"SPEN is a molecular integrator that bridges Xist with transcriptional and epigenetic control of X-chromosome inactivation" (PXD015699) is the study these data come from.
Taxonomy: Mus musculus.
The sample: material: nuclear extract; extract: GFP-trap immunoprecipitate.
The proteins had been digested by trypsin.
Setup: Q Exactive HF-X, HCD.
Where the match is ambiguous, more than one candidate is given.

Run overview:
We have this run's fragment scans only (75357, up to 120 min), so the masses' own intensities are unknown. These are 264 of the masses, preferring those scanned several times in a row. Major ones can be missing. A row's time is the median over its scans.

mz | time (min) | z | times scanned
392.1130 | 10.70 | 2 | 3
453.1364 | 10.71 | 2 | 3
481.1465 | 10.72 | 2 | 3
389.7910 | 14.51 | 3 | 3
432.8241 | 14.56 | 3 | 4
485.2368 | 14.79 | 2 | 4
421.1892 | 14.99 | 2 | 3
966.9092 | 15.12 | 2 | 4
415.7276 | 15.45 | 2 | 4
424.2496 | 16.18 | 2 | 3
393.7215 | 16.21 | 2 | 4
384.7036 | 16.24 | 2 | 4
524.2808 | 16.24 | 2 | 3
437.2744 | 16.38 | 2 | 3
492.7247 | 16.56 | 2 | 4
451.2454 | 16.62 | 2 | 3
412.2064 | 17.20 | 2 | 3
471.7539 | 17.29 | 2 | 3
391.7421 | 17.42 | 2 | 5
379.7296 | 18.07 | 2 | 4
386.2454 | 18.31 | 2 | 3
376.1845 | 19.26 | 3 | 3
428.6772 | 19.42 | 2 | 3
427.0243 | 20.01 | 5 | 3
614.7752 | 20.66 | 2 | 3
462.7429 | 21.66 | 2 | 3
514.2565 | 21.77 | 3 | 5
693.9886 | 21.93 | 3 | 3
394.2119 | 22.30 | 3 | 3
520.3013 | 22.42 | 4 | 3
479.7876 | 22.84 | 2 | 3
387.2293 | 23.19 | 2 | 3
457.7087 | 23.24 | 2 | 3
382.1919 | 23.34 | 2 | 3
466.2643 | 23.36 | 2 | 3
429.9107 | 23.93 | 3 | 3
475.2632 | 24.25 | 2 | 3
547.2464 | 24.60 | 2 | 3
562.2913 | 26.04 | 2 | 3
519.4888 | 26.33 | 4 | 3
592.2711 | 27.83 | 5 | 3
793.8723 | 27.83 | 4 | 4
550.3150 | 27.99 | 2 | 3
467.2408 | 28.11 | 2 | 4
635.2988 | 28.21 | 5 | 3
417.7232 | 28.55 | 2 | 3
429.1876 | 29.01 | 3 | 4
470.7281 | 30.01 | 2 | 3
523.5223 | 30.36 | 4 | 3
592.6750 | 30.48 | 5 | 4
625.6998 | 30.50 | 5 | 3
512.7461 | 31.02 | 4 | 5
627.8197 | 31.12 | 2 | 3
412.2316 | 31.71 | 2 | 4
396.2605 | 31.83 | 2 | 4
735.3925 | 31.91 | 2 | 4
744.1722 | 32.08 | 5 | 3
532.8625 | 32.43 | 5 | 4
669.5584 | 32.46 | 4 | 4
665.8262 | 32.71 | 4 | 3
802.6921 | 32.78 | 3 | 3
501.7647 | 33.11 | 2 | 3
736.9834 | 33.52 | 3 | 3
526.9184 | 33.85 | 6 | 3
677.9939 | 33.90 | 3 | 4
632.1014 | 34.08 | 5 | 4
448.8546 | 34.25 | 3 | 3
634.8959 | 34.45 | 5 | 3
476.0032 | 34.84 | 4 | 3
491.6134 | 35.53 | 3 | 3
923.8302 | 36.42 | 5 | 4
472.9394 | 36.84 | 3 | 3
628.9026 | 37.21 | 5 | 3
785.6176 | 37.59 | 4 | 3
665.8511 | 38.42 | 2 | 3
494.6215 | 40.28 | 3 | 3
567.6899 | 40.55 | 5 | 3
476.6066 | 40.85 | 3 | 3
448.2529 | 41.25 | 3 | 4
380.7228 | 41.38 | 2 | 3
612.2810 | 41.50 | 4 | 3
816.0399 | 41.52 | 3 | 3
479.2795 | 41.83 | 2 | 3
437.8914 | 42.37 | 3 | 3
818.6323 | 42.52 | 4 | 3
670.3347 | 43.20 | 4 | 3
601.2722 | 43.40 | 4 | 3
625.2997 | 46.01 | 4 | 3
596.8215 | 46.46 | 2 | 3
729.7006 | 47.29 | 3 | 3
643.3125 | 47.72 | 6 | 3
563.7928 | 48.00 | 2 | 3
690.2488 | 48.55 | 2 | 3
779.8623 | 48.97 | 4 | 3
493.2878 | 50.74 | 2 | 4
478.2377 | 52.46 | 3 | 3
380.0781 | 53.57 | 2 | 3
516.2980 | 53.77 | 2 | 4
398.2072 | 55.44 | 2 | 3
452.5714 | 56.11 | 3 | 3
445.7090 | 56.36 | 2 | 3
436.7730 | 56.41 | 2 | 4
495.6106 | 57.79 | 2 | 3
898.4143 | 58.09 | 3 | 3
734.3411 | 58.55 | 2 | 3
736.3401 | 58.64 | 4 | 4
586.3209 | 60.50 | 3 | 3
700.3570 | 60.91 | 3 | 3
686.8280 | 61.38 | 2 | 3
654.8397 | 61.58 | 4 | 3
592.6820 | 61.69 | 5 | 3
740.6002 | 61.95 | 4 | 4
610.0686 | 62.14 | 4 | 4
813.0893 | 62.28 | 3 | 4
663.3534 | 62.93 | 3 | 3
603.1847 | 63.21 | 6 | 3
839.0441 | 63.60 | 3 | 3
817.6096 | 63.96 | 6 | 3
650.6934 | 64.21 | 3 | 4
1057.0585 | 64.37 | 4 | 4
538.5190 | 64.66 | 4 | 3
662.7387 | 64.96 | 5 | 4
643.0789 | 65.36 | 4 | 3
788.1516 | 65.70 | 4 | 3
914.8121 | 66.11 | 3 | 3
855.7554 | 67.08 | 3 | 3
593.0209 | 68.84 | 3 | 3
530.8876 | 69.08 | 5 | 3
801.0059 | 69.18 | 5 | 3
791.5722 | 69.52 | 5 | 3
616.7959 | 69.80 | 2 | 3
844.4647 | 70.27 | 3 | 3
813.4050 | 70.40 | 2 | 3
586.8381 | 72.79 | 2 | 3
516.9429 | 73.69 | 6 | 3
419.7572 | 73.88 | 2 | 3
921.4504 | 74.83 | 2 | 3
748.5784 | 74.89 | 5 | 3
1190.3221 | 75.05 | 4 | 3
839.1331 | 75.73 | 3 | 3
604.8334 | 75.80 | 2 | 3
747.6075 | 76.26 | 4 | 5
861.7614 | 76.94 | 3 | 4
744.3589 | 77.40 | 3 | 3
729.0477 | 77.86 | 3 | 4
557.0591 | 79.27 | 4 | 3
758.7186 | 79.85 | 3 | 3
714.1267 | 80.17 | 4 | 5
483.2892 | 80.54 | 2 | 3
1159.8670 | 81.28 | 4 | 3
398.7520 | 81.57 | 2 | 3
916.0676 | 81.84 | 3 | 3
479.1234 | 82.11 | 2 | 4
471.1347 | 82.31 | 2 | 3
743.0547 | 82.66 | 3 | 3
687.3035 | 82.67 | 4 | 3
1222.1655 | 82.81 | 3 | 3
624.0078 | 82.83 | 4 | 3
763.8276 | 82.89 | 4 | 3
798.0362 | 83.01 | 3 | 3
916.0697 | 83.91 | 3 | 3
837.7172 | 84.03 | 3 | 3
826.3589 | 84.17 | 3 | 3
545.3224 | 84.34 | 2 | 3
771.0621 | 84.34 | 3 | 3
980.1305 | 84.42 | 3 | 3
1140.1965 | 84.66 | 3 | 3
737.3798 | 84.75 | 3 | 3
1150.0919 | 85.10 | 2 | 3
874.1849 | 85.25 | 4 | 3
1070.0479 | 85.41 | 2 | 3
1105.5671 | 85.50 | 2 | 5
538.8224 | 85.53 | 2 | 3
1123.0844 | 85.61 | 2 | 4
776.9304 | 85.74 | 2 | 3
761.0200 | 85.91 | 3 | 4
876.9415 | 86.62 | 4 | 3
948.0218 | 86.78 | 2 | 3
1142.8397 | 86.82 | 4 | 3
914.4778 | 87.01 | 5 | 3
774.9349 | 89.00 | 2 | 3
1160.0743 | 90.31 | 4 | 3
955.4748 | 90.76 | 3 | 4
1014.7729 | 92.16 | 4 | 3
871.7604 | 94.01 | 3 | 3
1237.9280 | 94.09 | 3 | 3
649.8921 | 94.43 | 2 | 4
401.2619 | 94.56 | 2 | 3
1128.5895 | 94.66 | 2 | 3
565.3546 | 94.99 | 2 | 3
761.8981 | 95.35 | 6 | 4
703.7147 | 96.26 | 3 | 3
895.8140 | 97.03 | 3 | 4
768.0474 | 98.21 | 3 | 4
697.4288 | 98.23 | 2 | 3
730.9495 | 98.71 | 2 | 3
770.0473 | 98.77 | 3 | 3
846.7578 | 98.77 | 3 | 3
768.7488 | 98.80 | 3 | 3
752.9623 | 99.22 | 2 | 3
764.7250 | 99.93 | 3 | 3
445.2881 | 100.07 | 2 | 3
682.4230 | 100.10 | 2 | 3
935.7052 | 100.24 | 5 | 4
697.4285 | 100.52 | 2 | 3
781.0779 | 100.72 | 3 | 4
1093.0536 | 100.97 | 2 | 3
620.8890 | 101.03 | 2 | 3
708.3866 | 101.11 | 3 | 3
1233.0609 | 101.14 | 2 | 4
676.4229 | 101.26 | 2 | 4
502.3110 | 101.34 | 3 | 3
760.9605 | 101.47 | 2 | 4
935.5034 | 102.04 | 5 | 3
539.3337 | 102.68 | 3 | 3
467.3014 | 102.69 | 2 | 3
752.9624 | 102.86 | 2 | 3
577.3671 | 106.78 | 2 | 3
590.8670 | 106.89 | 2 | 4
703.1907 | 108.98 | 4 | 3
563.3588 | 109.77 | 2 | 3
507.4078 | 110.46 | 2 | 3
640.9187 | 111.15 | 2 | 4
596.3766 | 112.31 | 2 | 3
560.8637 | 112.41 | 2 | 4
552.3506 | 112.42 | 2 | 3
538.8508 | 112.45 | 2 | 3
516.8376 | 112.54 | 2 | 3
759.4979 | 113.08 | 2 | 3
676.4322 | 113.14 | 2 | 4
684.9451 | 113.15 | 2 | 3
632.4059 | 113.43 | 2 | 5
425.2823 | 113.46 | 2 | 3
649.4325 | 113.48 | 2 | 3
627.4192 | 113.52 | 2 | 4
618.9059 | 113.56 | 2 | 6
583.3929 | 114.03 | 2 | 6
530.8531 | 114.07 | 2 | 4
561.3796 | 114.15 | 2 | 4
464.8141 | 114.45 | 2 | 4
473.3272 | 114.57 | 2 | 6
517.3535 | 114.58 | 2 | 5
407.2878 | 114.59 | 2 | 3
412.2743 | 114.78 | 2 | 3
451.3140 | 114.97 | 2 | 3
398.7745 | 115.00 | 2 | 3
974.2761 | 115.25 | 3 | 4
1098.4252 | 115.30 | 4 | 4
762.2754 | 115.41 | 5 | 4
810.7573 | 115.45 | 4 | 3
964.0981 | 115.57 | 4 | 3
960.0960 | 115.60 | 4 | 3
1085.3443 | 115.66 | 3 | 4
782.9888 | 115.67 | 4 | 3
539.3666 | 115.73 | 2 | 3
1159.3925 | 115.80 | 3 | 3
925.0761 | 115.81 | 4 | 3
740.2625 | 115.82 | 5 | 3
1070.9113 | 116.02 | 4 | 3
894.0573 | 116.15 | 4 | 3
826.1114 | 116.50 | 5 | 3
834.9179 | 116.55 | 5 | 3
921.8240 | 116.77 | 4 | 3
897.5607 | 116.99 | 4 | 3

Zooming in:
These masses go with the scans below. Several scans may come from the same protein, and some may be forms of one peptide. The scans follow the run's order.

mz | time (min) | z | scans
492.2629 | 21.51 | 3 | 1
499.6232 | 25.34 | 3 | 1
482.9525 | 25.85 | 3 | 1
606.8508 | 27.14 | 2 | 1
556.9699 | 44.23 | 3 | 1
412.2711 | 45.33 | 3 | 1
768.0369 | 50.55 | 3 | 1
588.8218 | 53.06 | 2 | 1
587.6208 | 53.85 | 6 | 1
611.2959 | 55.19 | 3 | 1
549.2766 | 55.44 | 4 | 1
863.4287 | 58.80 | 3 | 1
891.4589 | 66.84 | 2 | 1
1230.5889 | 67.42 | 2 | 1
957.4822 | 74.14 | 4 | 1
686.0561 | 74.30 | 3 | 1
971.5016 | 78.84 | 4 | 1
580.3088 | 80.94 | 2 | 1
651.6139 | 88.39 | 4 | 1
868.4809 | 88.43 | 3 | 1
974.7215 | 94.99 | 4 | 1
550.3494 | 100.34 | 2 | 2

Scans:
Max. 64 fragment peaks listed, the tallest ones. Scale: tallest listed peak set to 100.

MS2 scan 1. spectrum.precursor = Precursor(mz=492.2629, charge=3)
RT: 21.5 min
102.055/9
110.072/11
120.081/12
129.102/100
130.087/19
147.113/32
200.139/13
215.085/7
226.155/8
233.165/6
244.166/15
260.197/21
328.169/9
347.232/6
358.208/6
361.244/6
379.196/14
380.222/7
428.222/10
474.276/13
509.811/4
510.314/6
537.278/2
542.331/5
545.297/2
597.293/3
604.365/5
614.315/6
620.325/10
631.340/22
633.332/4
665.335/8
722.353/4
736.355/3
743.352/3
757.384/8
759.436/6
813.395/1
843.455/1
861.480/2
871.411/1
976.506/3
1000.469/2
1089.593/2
Ions assigned:
102.055 → imm(E)
120.081 → b2-H2O 2+
129.102 → y1-H2O
130.087 → y1-NH3
147.113 → y1
260.197 → y2
347.232 → y3
358.208 → a3
545.297 → y9 2+
597.293 → b5-NH3
604.365 → y5
614.315 → b5
665.335 → y11-NH3 2+
743.352 → b6
843.455 → y7-H2O
861.480 → y7
871.411 → b7
976.506 → y8
1000.469 → b8
1089.593 → y9
Best hit: KQELDEQEKSLK
Match confidence: 0.99

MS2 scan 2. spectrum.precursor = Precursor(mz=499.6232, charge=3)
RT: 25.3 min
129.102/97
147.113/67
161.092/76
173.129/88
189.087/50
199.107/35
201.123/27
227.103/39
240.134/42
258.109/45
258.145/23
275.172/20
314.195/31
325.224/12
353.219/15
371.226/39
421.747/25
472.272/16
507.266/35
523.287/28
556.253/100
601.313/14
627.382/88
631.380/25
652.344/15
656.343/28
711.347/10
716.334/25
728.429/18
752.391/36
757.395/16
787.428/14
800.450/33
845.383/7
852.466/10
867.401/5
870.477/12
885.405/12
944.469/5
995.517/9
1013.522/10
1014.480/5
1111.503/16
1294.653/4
Ions assigned:
129.102 → y1-H2O
147.113 → y1
240.134 → internal PAA
258.145 → y2-NH3
275.172 → y2
314.195 → y6 2+
353.219 → internal PAAI
371.226 → y3-NH3
627.382 → y6
656.343 → b6
728.429 → y7
852.466 → b8-H2O
870.477 → b8
Best hit: QRGKGEITPAAIQK
Match confidence: 0.90
Likely interfering peptide: RLMAEDEEGYRK/3 at m/z 499.58, with b4 472.272, b5 601.313, y5 652.344, b6 716.334, b7 845.383

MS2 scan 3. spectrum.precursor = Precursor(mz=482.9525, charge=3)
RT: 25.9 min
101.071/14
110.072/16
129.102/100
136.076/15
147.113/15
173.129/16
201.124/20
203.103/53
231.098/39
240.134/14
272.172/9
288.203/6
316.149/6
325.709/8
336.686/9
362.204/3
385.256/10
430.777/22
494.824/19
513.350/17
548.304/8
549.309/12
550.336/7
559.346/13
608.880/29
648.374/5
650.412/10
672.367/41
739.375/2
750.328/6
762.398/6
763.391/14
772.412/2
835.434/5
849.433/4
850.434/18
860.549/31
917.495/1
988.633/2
Ions assigned:
110.072 → imm(H)
203.103 → a2
231.098 → b2
272.172 → y2
325.709 → y5 2+
385.256 → y3
430.777 → y7 2+
494.824 → y8 2+
513.350 → y4
550.336 → y9-H2O 2+
559.346 → y9 2+
608.880 → y10 2+
650.412 → y5
860.549 → y7
988.633 → y8
Best hit: TEVEKPLHKLPR
Match confidence: 0.99

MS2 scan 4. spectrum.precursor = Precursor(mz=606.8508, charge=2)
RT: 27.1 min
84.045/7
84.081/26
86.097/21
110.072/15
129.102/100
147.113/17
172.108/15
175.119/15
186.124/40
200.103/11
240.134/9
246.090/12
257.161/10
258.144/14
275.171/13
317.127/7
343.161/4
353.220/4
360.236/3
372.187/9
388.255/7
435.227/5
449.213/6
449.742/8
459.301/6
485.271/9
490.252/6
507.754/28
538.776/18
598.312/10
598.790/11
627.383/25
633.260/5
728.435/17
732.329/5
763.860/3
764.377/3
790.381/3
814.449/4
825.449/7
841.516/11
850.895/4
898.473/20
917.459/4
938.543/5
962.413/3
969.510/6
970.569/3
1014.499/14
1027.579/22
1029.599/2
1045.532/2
Against scan 2, this peptide measures about 284.16 Da lighter. Shared peaks include scan 2's y1, y2, y6 and y7. Moved by the same mass: scan 2's b6 to 372.187 (b4 here).
Ions assigned:
84.045 → imm(E-H2O)
84.081 → imm(K-NH3)
86.097 → imm(L/I)
129.102 → y1-H2O
147.113 → y1
186.124 → b2
240.134 → internal PAA
257.161 → y2-H2O
258.144 → y2-NH3
275.171 → y2
353.220 → internal PAAI
372.187 → b4
388.255 → y3
485.271 → b5
627.383 → y6
728.435 → y7
825.449 → b9
841.516 → y8
938.543 → b10
970.569 → y9
1027.579 → y10
Best hit: GKGEITPAAIQK
Match confidence: 0.99

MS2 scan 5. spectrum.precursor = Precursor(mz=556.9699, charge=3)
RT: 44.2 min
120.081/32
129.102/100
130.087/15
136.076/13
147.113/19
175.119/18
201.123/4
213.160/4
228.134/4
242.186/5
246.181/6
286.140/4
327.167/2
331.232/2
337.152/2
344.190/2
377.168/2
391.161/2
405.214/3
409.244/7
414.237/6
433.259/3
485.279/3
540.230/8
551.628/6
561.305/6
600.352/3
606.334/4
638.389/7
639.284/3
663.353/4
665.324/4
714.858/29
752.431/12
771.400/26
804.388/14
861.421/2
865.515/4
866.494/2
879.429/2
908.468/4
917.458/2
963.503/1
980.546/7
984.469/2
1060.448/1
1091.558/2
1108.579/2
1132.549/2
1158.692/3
Ions assigned:
120.081 → imm(F)
129.102 → y1-H2O
130.087 → y1-NH3
136.076 → imm(Y)
147.113 → y1
242.186 → b2
246.181 → y2
286.140 → internal LGD
344.190 → internal NTK
391.161 → internal DFQ
409.244 → y3
414.237 → b4
433.259 → y7 2+
561.305 → b5
638.389 → y5
752.431 → y6
804.388 → b7
865.515 → y7
917.458 → b8
963.503 → y8-NH3
980.546 → y8
1091.558 → y9-NH3
1108.579 → y9
1132.549 → b10
Best hit: KLGDFQDLNTKYVK
Match confidence: 0.99

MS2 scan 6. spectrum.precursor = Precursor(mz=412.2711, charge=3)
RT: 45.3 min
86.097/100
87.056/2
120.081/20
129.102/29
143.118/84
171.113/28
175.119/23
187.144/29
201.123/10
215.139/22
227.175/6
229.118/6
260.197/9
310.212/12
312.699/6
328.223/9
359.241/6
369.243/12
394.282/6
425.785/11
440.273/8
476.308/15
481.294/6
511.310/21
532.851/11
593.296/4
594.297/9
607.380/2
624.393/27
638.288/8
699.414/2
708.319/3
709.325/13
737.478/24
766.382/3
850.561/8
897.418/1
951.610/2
Ions assigned:
86.097 → imm(L/I)
143.118 → a2
171.113 → b2
175.119 → y1
187.144 → internal LT-CO
215.139 → internal LT
227.175 → internal IL
310.212 → internal LTI-H2O
312.699 → y5 2+
328.223 → internal LTI
369.243 → y6 2+
425.785 → y7 2+
440.273 → y3
476.308 → y8 2+
511.310 → y4
532.851 → y9 2+
624.393 → y5
737.478 → y6
850.561 → y7
951.610 → y8
Best hit: AVLTILLAHKR
Match confidence: 0.99

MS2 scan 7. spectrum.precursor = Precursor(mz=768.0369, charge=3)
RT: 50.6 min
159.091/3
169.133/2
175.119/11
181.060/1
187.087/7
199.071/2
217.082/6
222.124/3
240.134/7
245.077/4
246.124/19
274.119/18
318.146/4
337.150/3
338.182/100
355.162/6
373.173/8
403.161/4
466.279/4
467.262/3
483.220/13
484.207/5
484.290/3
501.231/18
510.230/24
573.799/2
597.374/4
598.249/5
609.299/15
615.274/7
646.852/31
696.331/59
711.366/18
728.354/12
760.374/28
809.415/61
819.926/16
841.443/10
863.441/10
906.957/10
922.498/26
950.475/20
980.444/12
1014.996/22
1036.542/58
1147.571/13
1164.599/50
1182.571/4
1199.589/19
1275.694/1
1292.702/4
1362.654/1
Ions assigned:
159.091 → imm(W)
175.119 → y1
246.124 → a2
274.119 → b2
403.161 → b3
819.926 → y15 2+
863.441 → y16 2+
906.957 → y17 2+
950.475 → y18 2+
1014.996 → y19 2+
Best hit: SWESSSPVDRPELEAASPTTR
Match confidence: 0.90
Likely interfering peptide: DEKQNLLSVGDYR/2 at m/z 768.89, with b2 245.077, y2 338.182, b3 373.173, b4 501.231, y4 510.230, y5 609.299, b5 615.274, y6 696.331, b6 728.354, y7 809.415, b7 841.443, y8 922.498, y9 1036.542, y10 1164.599, b11 1199.589, y11 1292.702, b12 1362.654

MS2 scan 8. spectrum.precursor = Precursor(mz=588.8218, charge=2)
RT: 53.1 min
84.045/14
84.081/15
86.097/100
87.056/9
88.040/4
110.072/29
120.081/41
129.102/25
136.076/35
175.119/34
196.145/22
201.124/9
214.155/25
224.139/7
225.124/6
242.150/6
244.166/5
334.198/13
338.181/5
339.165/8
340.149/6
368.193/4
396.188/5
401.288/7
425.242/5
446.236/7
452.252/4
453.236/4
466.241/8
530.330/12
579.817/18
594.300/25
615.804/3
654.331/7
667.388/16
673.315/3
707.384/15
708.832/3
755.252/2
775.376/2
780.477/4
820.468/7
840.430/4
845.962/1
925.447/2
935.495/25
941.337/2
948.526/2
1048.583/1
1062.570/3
Ions assigned:
84.045 → imm(Q-NH3)
86.097 → imm(L/I)
88.040 → imm(D)
136.076 → imm(Y)
175.119 → y1
214.155 → a2
224.139 → b2-H2O
225.124 → b2-NH3
242.150 → b2
338.181 → y2
339.165 → b3-H2O
340.149 → b3-NH3
452.252 → b4-H2O
453.236 → b4-NH3
466.241 → y3
579.817 → precursor-H2O 2+
594.300 → y4
707.384 → y5
820.468 → y6
935.495 → y7
1048.583 → y8
Best hit: QIDLIQQYR
Match confidence: 0.99

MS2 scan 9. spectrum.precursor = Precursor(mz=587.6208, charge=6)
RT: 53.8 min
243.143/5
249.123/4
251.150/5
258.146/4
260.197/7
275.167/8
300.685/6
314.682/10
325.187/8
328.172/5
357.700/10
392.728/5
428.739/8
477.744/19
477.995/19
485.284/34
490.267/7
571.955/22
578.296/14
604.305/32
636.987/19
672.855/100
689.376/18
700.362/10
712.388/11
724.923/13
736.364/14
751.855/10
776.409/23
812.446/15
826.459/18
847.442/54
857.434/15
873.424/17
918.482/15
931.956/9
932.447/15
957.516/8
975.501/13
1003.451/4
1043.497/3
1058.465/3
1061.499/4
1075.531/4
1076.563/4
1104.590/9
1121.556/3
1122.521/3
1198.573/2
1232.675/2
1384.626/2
Ions assigned:
260.197 → y2
392.728 → b7 2+
578.296 → y5
736.364 → y7
751.855 → y13 2+
873.424 → y8
Best hit: GVPFRVQIDTFKQNESGDYSEHLHSASCQIK
Match confidence: 0.60

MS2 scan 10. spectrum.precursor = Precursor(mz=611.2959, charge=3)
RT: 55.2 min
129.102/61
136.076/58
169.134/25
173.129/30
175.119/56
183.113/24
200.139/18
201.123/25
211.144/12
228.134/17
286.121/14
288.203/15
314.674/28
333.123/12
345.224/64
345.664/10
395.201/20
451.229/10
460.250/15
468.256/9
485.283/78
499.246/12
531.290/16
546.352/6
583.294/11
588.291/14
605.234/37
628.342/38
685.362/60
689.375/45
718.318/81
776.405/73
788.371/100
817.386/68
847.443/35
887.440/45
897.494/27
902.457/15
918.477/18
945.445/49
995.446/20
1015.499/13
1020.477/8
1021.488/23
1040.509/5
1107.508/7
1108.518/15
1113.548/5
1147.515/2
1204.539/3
Ions assigned:
175.119 → y1
200.139 → internal VQ-CO
228.134 → internal VQ
288.203 → y2
314.674 → y6 2+
345.224 → y3
460.250 → y4
499.246 → y10-H2O 2+
531.290 → y5
605.234 → b5
628.342 → y6
685.362 → y7
718.318 → b6
788.371 → y8
817.386 → b7
887.440 → y9
945.445 → b8
1015.499 → y10
1147.515 → b10
1204.539 → b11
Best hit: MSRDDLVQVCGPADGIR
Match confidence: 0.99

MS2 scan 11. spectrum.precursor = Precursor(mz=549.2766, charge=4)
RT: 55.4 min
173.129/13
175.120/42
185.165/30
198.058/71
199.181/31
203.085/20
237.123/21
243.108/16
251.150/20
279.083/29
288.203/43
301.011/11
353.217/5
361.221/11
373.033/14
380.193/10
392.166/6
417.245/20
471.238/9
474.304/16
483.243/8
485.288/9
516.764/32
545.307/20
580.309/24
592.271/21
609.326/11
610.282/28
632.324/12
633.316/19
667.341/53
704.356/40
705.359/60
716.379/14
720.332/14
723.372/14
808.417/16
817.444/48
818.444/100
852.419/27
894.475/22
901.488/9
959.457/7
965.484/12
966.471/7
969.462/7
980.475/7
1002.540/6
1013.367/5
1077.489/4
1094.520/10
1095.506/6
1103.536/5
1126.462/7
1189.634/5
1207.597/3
Ions assigned:
175.120 → y1
251.150 → b2
288.203 → y2
380.193 → b3
417.245 → y3
580.309 → y4
592.271 → b5-H2O
610.282 → b5
667.341 → y5
705.359 → b6-H2O
723.372 → b6
852.419 → y7
969.462 → b8-H2O
980.475 → y8
1077.489 → y9-NH3
1094.520 → y9
1207.597 → y10
Best hit: LHEETLTYLNQGQSYEIR
Match confidence: 0.99
Likely interfering peptide: MM(ox)LDDIVSR/2 at m/z 548.26, with b2 279.083, y3 361.221, b3 392.166, y4 474.304, y6 704.356, y7 817.444

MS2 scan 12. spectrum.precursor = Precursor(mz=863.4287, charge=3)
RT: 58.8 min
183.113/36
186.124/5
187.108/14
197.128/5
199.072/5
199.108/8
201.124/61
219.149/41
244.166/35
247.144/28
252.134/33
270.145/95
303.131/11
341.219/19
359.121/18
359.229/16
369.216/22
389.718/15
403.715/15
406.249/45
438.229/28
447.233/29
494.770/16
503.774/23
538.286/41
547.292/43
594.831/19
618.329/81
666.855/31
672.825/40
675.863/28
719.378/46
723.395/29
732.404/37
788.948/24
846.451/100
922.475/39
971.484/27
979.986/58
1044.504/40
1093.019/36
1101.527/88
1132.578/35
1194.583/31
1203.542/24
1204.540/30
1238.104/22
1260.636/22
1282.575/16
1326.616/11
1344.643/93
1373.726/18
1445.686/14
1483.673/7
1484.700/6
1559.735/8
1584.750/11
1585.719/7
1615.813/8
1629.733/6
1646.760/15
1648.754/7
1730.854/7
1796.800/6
Ions assigned:
183.113 → b2-H2O
187.108 → internal SV
199.108 → internal TP
201.124 → b2
252.134 → y4-H2O 2+
270.145 → b3-H2O
359.121 → internal NED
369.216 → b4-H2O
406.249 → y3
618.329 → y5
719.378 → y6
922.475 → y15 2+
971.484 → y16-NH3 2+
979.986 → y16 2+
1044.504 → y17 2+
1093.019 → y18-NH3 2+
1101.527 → y18 2+
1132.578 → y9
1194.583 → y20 2+
1238.104 → y21 2+
1260.636 → y10
1373.726 → y11
1615.813 → y13
1730.854 → y14
Best hit: LSSVNEDLDNQLQYLHTPDMKK
Match confidence: 0.99
Likely interfering peptide: KRPSAEHSLSIGSLLDISNTPESSIHYGETPK/4 at m/z 863.44, with y2 244.166, y12 1344.643, y13 1445.686, y14 1559.735, y15 1646.760

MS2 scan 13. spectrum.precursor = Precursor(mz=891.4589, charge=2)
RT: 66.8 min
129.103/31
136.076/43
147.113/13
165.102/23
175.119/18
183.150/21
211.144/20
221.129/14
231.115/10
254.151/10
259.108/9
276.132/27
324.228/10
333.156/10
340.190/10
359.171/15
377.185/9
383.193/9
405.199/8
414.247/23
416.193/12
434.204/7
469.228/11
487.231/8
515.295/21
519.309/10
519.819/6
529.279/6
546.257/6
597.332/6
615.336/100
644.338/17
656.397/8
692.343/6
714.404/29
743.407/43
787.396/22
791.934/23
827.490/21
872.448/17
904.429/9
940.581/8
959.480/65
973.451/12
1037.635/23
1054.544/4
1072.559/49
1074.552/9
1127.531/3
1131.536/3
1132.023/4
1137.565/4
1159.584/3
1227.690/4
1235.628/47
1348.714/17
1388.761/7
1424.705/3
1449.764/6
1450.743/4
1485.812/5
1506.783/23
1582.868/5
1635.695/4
Ions assigned:
136.076 → imm(Y)
175.119 → y1
259.108 → b2-NH3
276.132 → b2
333.156 → b3
414.247 → y4
416.193 → b4-H2O
434.204 → b4
515.295 → y5
529.279 → b5-H2O
644.338 → y6
692.343 → b6-H2O
743.407 → y7
872.448 → y8
959.480 → y9
1072.559 → y10
1235.628 → y11
1348.714 → y12
1449.764 → y13
1506.783 → y14
Best hit: FQGTLYLSEVETPAAR
Match confidence: 0.99
Likely interfering peptide: FTQVDDNKEEEGENPLLVPLEEK/3 at m/z 891.43, with y1 147.113, b3 377.185, y3 405.199, y5 615.336, y6 714.404, y7 827.490

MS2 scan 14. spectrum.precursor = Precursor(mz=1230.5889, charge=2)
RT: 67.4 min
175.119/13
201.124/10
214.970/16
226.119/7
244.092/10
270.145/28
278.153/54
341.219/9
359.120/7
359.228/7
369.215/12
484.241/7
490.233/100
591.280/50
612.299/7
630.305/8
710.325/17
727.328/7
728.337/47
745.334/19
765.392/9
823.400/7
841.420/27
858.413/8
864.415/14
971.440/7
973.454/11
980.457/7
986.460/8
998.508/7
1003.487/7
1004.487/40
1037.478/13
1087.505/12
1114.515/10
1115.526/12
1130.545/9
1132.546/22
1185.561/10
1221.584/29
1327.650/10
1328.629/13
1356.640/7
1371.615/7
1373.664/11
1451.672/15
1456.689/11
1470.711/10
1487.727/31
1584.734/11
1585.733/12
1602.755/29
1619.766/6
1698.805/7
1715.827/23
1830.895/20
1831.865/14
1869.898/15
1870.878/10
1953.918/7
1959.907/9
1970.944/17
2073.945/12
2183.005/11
Against scan 12, this peptide measures about 128.10 Da lighter. Shared peaks include scan 12's b2. Moved by the same mass: scan 12's y3 to 278.153 (y2 here), y5 to 490.233 (y4 here), y6 to 591.280 (y5 here), y9 to 1004.487 (y8 here), y10 to 1132.546 (y9 here).
Ions assigned:
201.124 → b2
244.092 → internal NE
270.145 → b3-H2O
278.153 → y2
359.120 → internal NED
369.215 → b4-H2O
484.241 → b5-NH3
490.233 → y4
591.280 → y5
612.299 → b6-H2O
630.305 → b6
710.325 → y6-H2O
727.328 → b7-H2O
728.337 → y6
745.334 → b7
823.400 → y7-H2O
841.420 → y7
858.413 → b8
971.440 → y16-H2O 2+
973.454 → b9
980.457 → y16 2+
1004.487 → y8
1037.478 → y17 2+
1115.526 → y9-NH3
1132.546 → y9
1221.584 → precursor-H2O 2+
1328.629 → b12
1456.689 → b13
1470.711 → y12-NH3
1487.727 → y12
1584.734 → y13-H2O
1585.733 → y13-NH3
1602.755 → y13
1619.766 → b14
1698.805 → y14-NH3
1715.827 → y14
1869.898 → b16
1953.918 → b17-NH3
1959.907 → y16
1970.944 → b17
2073.945 → y17
2183.005 → b19
Best hit: LSSVNEDLDNQLQYLHTPDMK
Match confidence: 0.99

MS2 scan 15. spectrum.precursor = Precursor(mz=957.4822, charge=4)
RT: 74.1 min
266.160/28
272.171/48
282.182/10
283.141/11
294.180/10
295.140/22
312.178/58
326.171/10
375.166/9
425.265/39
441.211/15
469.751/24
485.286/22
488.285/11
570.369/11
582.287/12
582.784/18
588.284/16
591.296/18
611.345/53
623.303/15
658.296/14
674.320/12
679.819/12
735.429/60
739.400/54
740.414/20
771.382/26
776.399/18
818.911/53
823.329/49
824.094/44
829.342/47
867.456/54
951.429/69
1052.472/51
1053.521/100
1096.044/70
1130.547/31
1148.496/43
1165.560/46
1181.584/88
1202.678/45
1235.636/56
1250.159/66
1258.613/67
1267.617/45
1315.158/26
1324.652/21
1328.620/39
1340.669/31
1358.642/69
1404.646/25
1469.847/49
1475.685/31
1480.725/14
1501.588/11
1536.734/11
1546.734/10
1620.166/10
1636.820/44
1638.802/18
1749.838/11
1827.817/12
Ions assigned:
312.178 → y2
326.171 → internal PVE
425.265 → y3
469.751 → y7 2+
582.287 → y9-H2O 2+
582.784 → y9-NH3 2+
591.296 → y9 2+
611.345 → y4
679.819 → b13 2+
739.400 → y5
818.911 → y14 2+
823.329 → b8
867.456 → y6
1053.521 → y8
1096.044 → b21 2+
1148.496 → b11
1181.584 → y9
1258.613 → b25-NH3 2+
1315.158 → b26-NH3 2+
1358.642 → b13
1480.725 → b29 2+
1636.820 → y14
1749.838 → b33-NH3 2+
Best hit: EGNSSPNHPVEPLPLGSDHLLPSASIQDAQQWLHR
Match confidence: 0.90

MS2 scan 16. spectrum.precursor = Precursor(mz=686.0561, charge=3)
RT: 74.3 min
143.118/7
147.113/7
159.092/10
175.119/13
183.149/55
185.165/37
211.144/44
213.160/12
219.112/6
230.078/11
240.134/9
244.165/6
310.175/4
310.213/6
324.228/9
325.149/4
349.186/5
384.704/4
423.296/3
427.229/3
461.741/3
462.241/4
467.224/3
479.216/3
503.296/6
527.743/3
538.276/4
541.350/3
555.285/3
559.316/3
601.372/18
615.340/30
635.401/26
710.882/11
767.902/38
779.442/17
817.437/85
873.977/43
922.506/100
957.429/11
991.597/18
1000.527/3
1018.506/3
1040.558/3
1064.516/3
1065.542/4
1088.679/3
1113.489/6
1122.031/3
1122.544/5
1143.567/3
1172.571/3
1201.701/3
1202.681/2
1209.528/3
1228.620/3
Ions assigned:
175.119 → y1
183.149 → internal PL-CO
185.165 → a2
211.144 → internal PL
213.160 → b2
310.213 → b3
423.296 → b4
503.296 → y4
615.340 → y16 3+
710.882 → y12 2+
767.902 → y13 2+
817.437 → y14 2+
873.977 → y15 2+
922.506 → y16 2+
Best hit: LVPLVNGVREFSEIQLSR
Match confidence: 0.90

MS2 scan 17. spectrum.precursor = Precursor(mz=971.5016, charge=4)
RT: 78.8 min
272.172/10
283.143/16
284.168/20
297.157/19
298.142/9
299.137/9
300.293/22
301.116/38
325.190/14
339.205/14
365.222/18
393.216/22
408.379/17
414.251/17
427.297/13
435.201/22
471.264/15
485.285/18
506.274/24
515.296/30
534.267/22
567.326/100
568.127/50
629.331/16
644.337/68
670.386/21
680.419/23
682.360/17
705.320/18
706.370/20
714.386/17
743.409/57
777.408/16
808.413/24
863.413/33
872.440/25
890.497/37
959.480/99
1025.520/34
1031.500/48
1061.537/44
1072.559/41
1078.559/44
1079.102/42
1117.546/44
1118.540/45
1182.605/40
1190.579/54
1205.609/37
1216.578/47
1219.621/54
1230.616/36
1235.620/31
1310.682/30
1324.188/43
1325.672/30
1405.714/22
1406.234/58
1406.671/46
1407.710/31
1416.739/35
Ions assigned:
414.251 → y4
515.296 → y5
644.337 → y6
743.409 → y7
872.440 → y8
959.480 → y9
1072.559 → y10
1235.620 → y11
1324.188 → b23 2+
1405.714 → b24 2+
Best hit: LLTTPYERQEGWQLAASRFQGTLYLSEVETPAAR with an M+1 precursor
Match confidence: 0.60

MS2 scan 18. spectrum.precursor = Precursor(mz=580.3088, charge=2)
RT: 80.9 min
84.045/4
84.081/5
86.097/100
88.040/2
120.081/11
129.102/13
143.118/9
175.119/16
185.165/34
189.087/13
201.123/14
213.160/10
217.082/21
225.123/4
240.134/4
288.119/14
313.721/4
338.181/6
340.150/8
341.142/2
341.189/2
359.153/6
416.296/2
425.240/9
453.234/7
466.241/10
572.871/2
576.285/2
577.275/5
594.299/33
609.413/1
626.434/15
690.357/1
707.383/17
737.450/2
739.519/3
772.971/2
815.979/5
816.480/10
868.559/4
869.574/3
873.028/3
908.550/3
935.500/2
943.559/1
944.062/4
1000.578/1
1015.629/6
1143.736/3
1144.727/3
Against scan 8, this peptide measures about 17.03 Da lighter. The peaks in common include scan 8's y1, y2, y3, y4, y5 and y7. Moved by the same mass: that scan's b2 to 225.123.
Ions assigned:
84.045 → a1
86.097 → imm(L/I)
88.040 → imm(D)
175.119 → y1
225.123 → b2
338.181 → y2
340.150 → b3
425.240 → a4
453.234 → b4
466.241 → y3
576.285 → y4-H2O
577.275 → y4-NH3
594.299 → y4
690.357 → y5-NH3
707.383 → y5
935.500 → y7
Best hit: (pyro)-QIDLIQQYR
Match confidence: 0.99
Likely interfering peptide: VLSEAAISASLEKFEIPLKIR/4 at m/z 579.34, with b2 213.160, y3 416.296, y5 626.434, y6 739.519, y7 868.559, y8 1015.629

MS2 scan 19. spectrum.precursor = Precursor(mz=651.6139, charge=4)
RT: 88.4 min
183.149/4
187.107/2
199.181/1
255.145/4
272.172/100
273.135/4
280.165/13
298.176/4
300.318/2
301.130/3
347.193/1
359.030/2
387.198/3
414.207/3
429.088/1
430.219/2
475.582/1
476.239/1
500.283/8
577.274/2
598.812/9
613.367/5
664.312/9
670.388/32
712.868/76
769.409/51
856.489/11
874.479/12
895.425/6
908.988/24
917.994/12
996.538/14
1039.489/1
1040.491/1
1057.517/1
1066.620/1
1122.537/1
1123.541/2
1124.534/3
Ions assigned:
187.107 → internal SV
255.145 → y2-NH3
272.172 → y2
280.165 → internal PLS-H2O
298.176 → internal PLS
387.198 → y3
430.219 → b3
475.582 → b12 3+
476.239 → b8-NH3 2+
500.283 → y4
598.812 → b10 2+
613.367 → y5
670.388 → y6
712.868 → b12 2+
769.409 → b13 2+
856.489 → y8
874.479 → b15 2+
908.988 → b16-H2O 2+
917.994 → b16 2+
1066.620 → y10
Best hit: WSRPGDRILDIDIPLSVGILDPR
Match confidence: 0.99

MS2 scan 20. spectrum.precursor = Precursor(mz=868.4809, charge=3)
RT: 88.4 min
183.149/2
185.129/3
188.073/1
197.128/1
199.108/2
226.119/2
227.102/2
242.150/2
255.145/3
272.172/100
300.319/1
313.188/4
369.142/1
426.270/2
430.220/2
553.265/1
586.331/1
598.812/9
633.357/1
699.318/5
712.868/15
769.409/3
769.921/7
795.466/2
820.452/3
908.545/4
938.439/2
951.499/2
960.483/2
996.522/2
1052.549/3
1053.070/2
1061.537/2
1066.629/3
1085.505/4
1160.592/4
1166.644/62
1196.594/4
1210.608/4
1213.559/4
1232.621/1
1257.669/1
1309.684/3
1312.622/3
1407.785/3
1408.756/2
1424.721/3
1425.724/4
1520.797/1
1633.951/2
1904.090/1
Same neutral mass as scan 19, at another charge and at about the same time. Shared peaks include that scan's b3, b10 2+, b12 2+, b13 2+, y2 and y10.
Ions assigned:
255.145 → y2-NH3
272.172 → y2
430.220 → b3
598.812 → b10 2+
699.318 → b6
712.868 → b12 2+
769.409 → b13 2+
1066.629 → y10
1166.644 → b21 2+
1196.594 → b10
1309.684 → b11
1424.721 → b12
1425.724 → b12 iso1
1520.797 → b13-NH3
Best hit: WSRPGDRILDIDIPLSVGILDPR
Match confidence: 0.90

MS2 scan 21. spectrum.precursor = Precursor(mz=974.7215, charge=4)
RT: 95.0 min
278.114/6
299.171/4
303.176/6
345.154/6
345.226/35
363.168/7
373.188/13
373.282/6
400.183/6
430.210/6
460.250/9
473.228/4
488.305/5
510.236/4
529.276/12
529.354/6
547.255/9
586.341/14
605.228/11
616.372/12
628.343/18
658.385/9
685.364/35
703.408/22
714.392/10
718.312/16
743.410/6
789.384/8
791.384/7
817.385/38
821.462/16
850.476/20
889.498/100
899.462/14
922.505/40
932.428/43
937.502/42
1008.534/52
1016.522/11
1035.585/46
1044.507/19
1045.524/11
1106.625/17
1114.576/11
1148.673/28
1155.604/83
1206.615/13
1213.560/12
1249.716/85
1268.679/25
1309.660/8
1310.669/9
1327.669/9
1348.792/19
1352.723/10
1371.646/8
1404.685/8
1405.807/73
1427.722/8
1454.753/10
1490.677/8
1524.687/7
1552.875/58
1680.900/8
Compared with scan 10, this peptide measures about 2063.99 Da heavier. The peaks in common include that scan's y3, y4, y6 and y7.
Ions assigned:
345.154 → b3-H2O
345.226 → y3
363.168 → b3
460.250 → y4
510.236 → b4
628.343 → y6
685.364 → y7
1114.576 → y11
1490.677 → b13-H2O
Best hit: FSQFCWLFASFSGADLLKM(ox)SRDDLVQVCGPADGIR
Match confidence: 0.60

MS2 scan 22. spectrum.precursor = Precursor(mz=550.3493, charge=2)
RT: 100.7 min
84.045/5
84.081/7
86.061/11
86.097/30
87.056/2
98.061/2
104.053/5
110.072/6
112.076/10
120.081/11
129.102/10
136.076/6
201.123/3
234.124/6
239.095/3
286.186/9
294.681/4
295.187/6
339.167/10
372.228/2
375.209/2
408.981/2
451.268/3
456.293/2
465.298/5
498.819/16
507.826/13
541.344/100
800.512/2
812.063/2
Ions assigned: -
Best hit: unknown

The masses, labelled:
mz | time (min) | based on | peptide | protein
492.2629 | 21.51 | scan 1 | KQELDEQEKSLK | Smchd1
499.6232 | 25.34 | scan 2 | QRGKGEITPAAIQK | Ss18
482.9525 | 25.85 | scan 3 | TEVEKPLHKLPR | a variant or close relative of Dxo
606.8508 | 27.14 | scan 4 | GKGEITPAAIQK | Ss18
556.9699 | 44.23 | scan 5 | KLGDFQDLNTKYVK | Tfcp2l1
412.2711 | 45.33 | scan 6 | AVLTILLAHKR | Zc3hc1
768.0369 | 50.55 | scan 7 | SWESSSPVDRPELEAASPTTR | Zc3hc1
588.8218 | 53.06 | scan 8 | QIDLIQQYR | Smchd1
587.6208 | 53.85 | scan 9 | GVPFRVQIDTFKQNESGDYSEHLHSASCQIK (uncertain) | Tfcp2l1, if the peptide is right
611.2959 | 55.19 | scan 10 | MSRDDLVQVCGPADGIR | Tfcp2l1
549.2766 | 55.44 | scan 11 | LHEETLTYLNQGQSYEIR | Tfcp2l1
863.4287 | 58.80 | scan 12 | LSSVNEDLDNQLQYLHTPDMKK | Smchd1
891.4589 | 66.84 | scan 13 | FQGTLYLSEVETPAAR | Dxo
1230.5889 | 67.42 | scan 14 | LSSVNEDLDNQLQYLHTPDMK | Smchd1
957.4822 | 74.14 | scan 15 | EGNSSPNHPVEPLPLGSDHLLPSASIQDAQQWLHR | Tfcp2l1
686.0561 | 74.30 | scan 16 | LVPLVNGVREFSEIQLSR | Mthfd1l
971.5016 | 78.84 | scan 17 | LLTTPYERQEGWQLAASRFQGTLYLSEVETPAAR with an M+1 precursor (uncertain) | Dxo, if the peptide is right
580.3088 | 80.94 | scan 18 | (pyro)-QIDLIQQYR | Smchd1
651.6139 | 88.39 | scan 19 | WSRPGDRILDIDIPLSVGILDPR | Tfcp2l1
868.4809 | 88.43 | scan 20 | WSRPGDRILDIDIPLSVGILDPR | Tfcp2l1
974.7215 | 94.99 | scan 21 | FSQFCWLFASFSGADLLKM(ox)SRDDLVQVCGPADGIR (uncertain) | Tfcp2l1, if the peptide is right
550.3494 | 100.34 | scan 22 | unassigned | -

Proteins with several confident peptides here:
- Scans 1, 8, 12, 14 and 18: 4 peptides of Structural maintenance of chromosomes flexible hinge domain-containing protein 1 (Smchd1, Q6P5D8). These scans cover residues 1906-1914, 1920-1941 and 1943-1954 of its 2007 residues.
- Scans 2 and 4: 2 peptides of Protein SSXT (Ss18, Q62280). These scans cover residues 10-23 of its 418 residues.
- Scans 3 and 13: 2 peptides of Decapping and exoribonuclease protein (Dxo, O70348) or of its close relatives. Scan 17 may belong here too.
- Scans 5, 10, 11, 15, 19 and 20: 5 peptides of Transcription factor CP2-like protein 1 (Tfcp2l1, Q3UNW5). These scans cover residues 61-78, 84-97, 122-144, 286-320 and 341-357 of its 479 residues. Scans 9 and 21 may belong here too.
- Scans 6 and 7: 2 peptides of Zinc finger C3HC-type protein 1 (Zc3hc1, Q80YV2). These scans cover residues 353-373 and 459-469 of its 501 residues.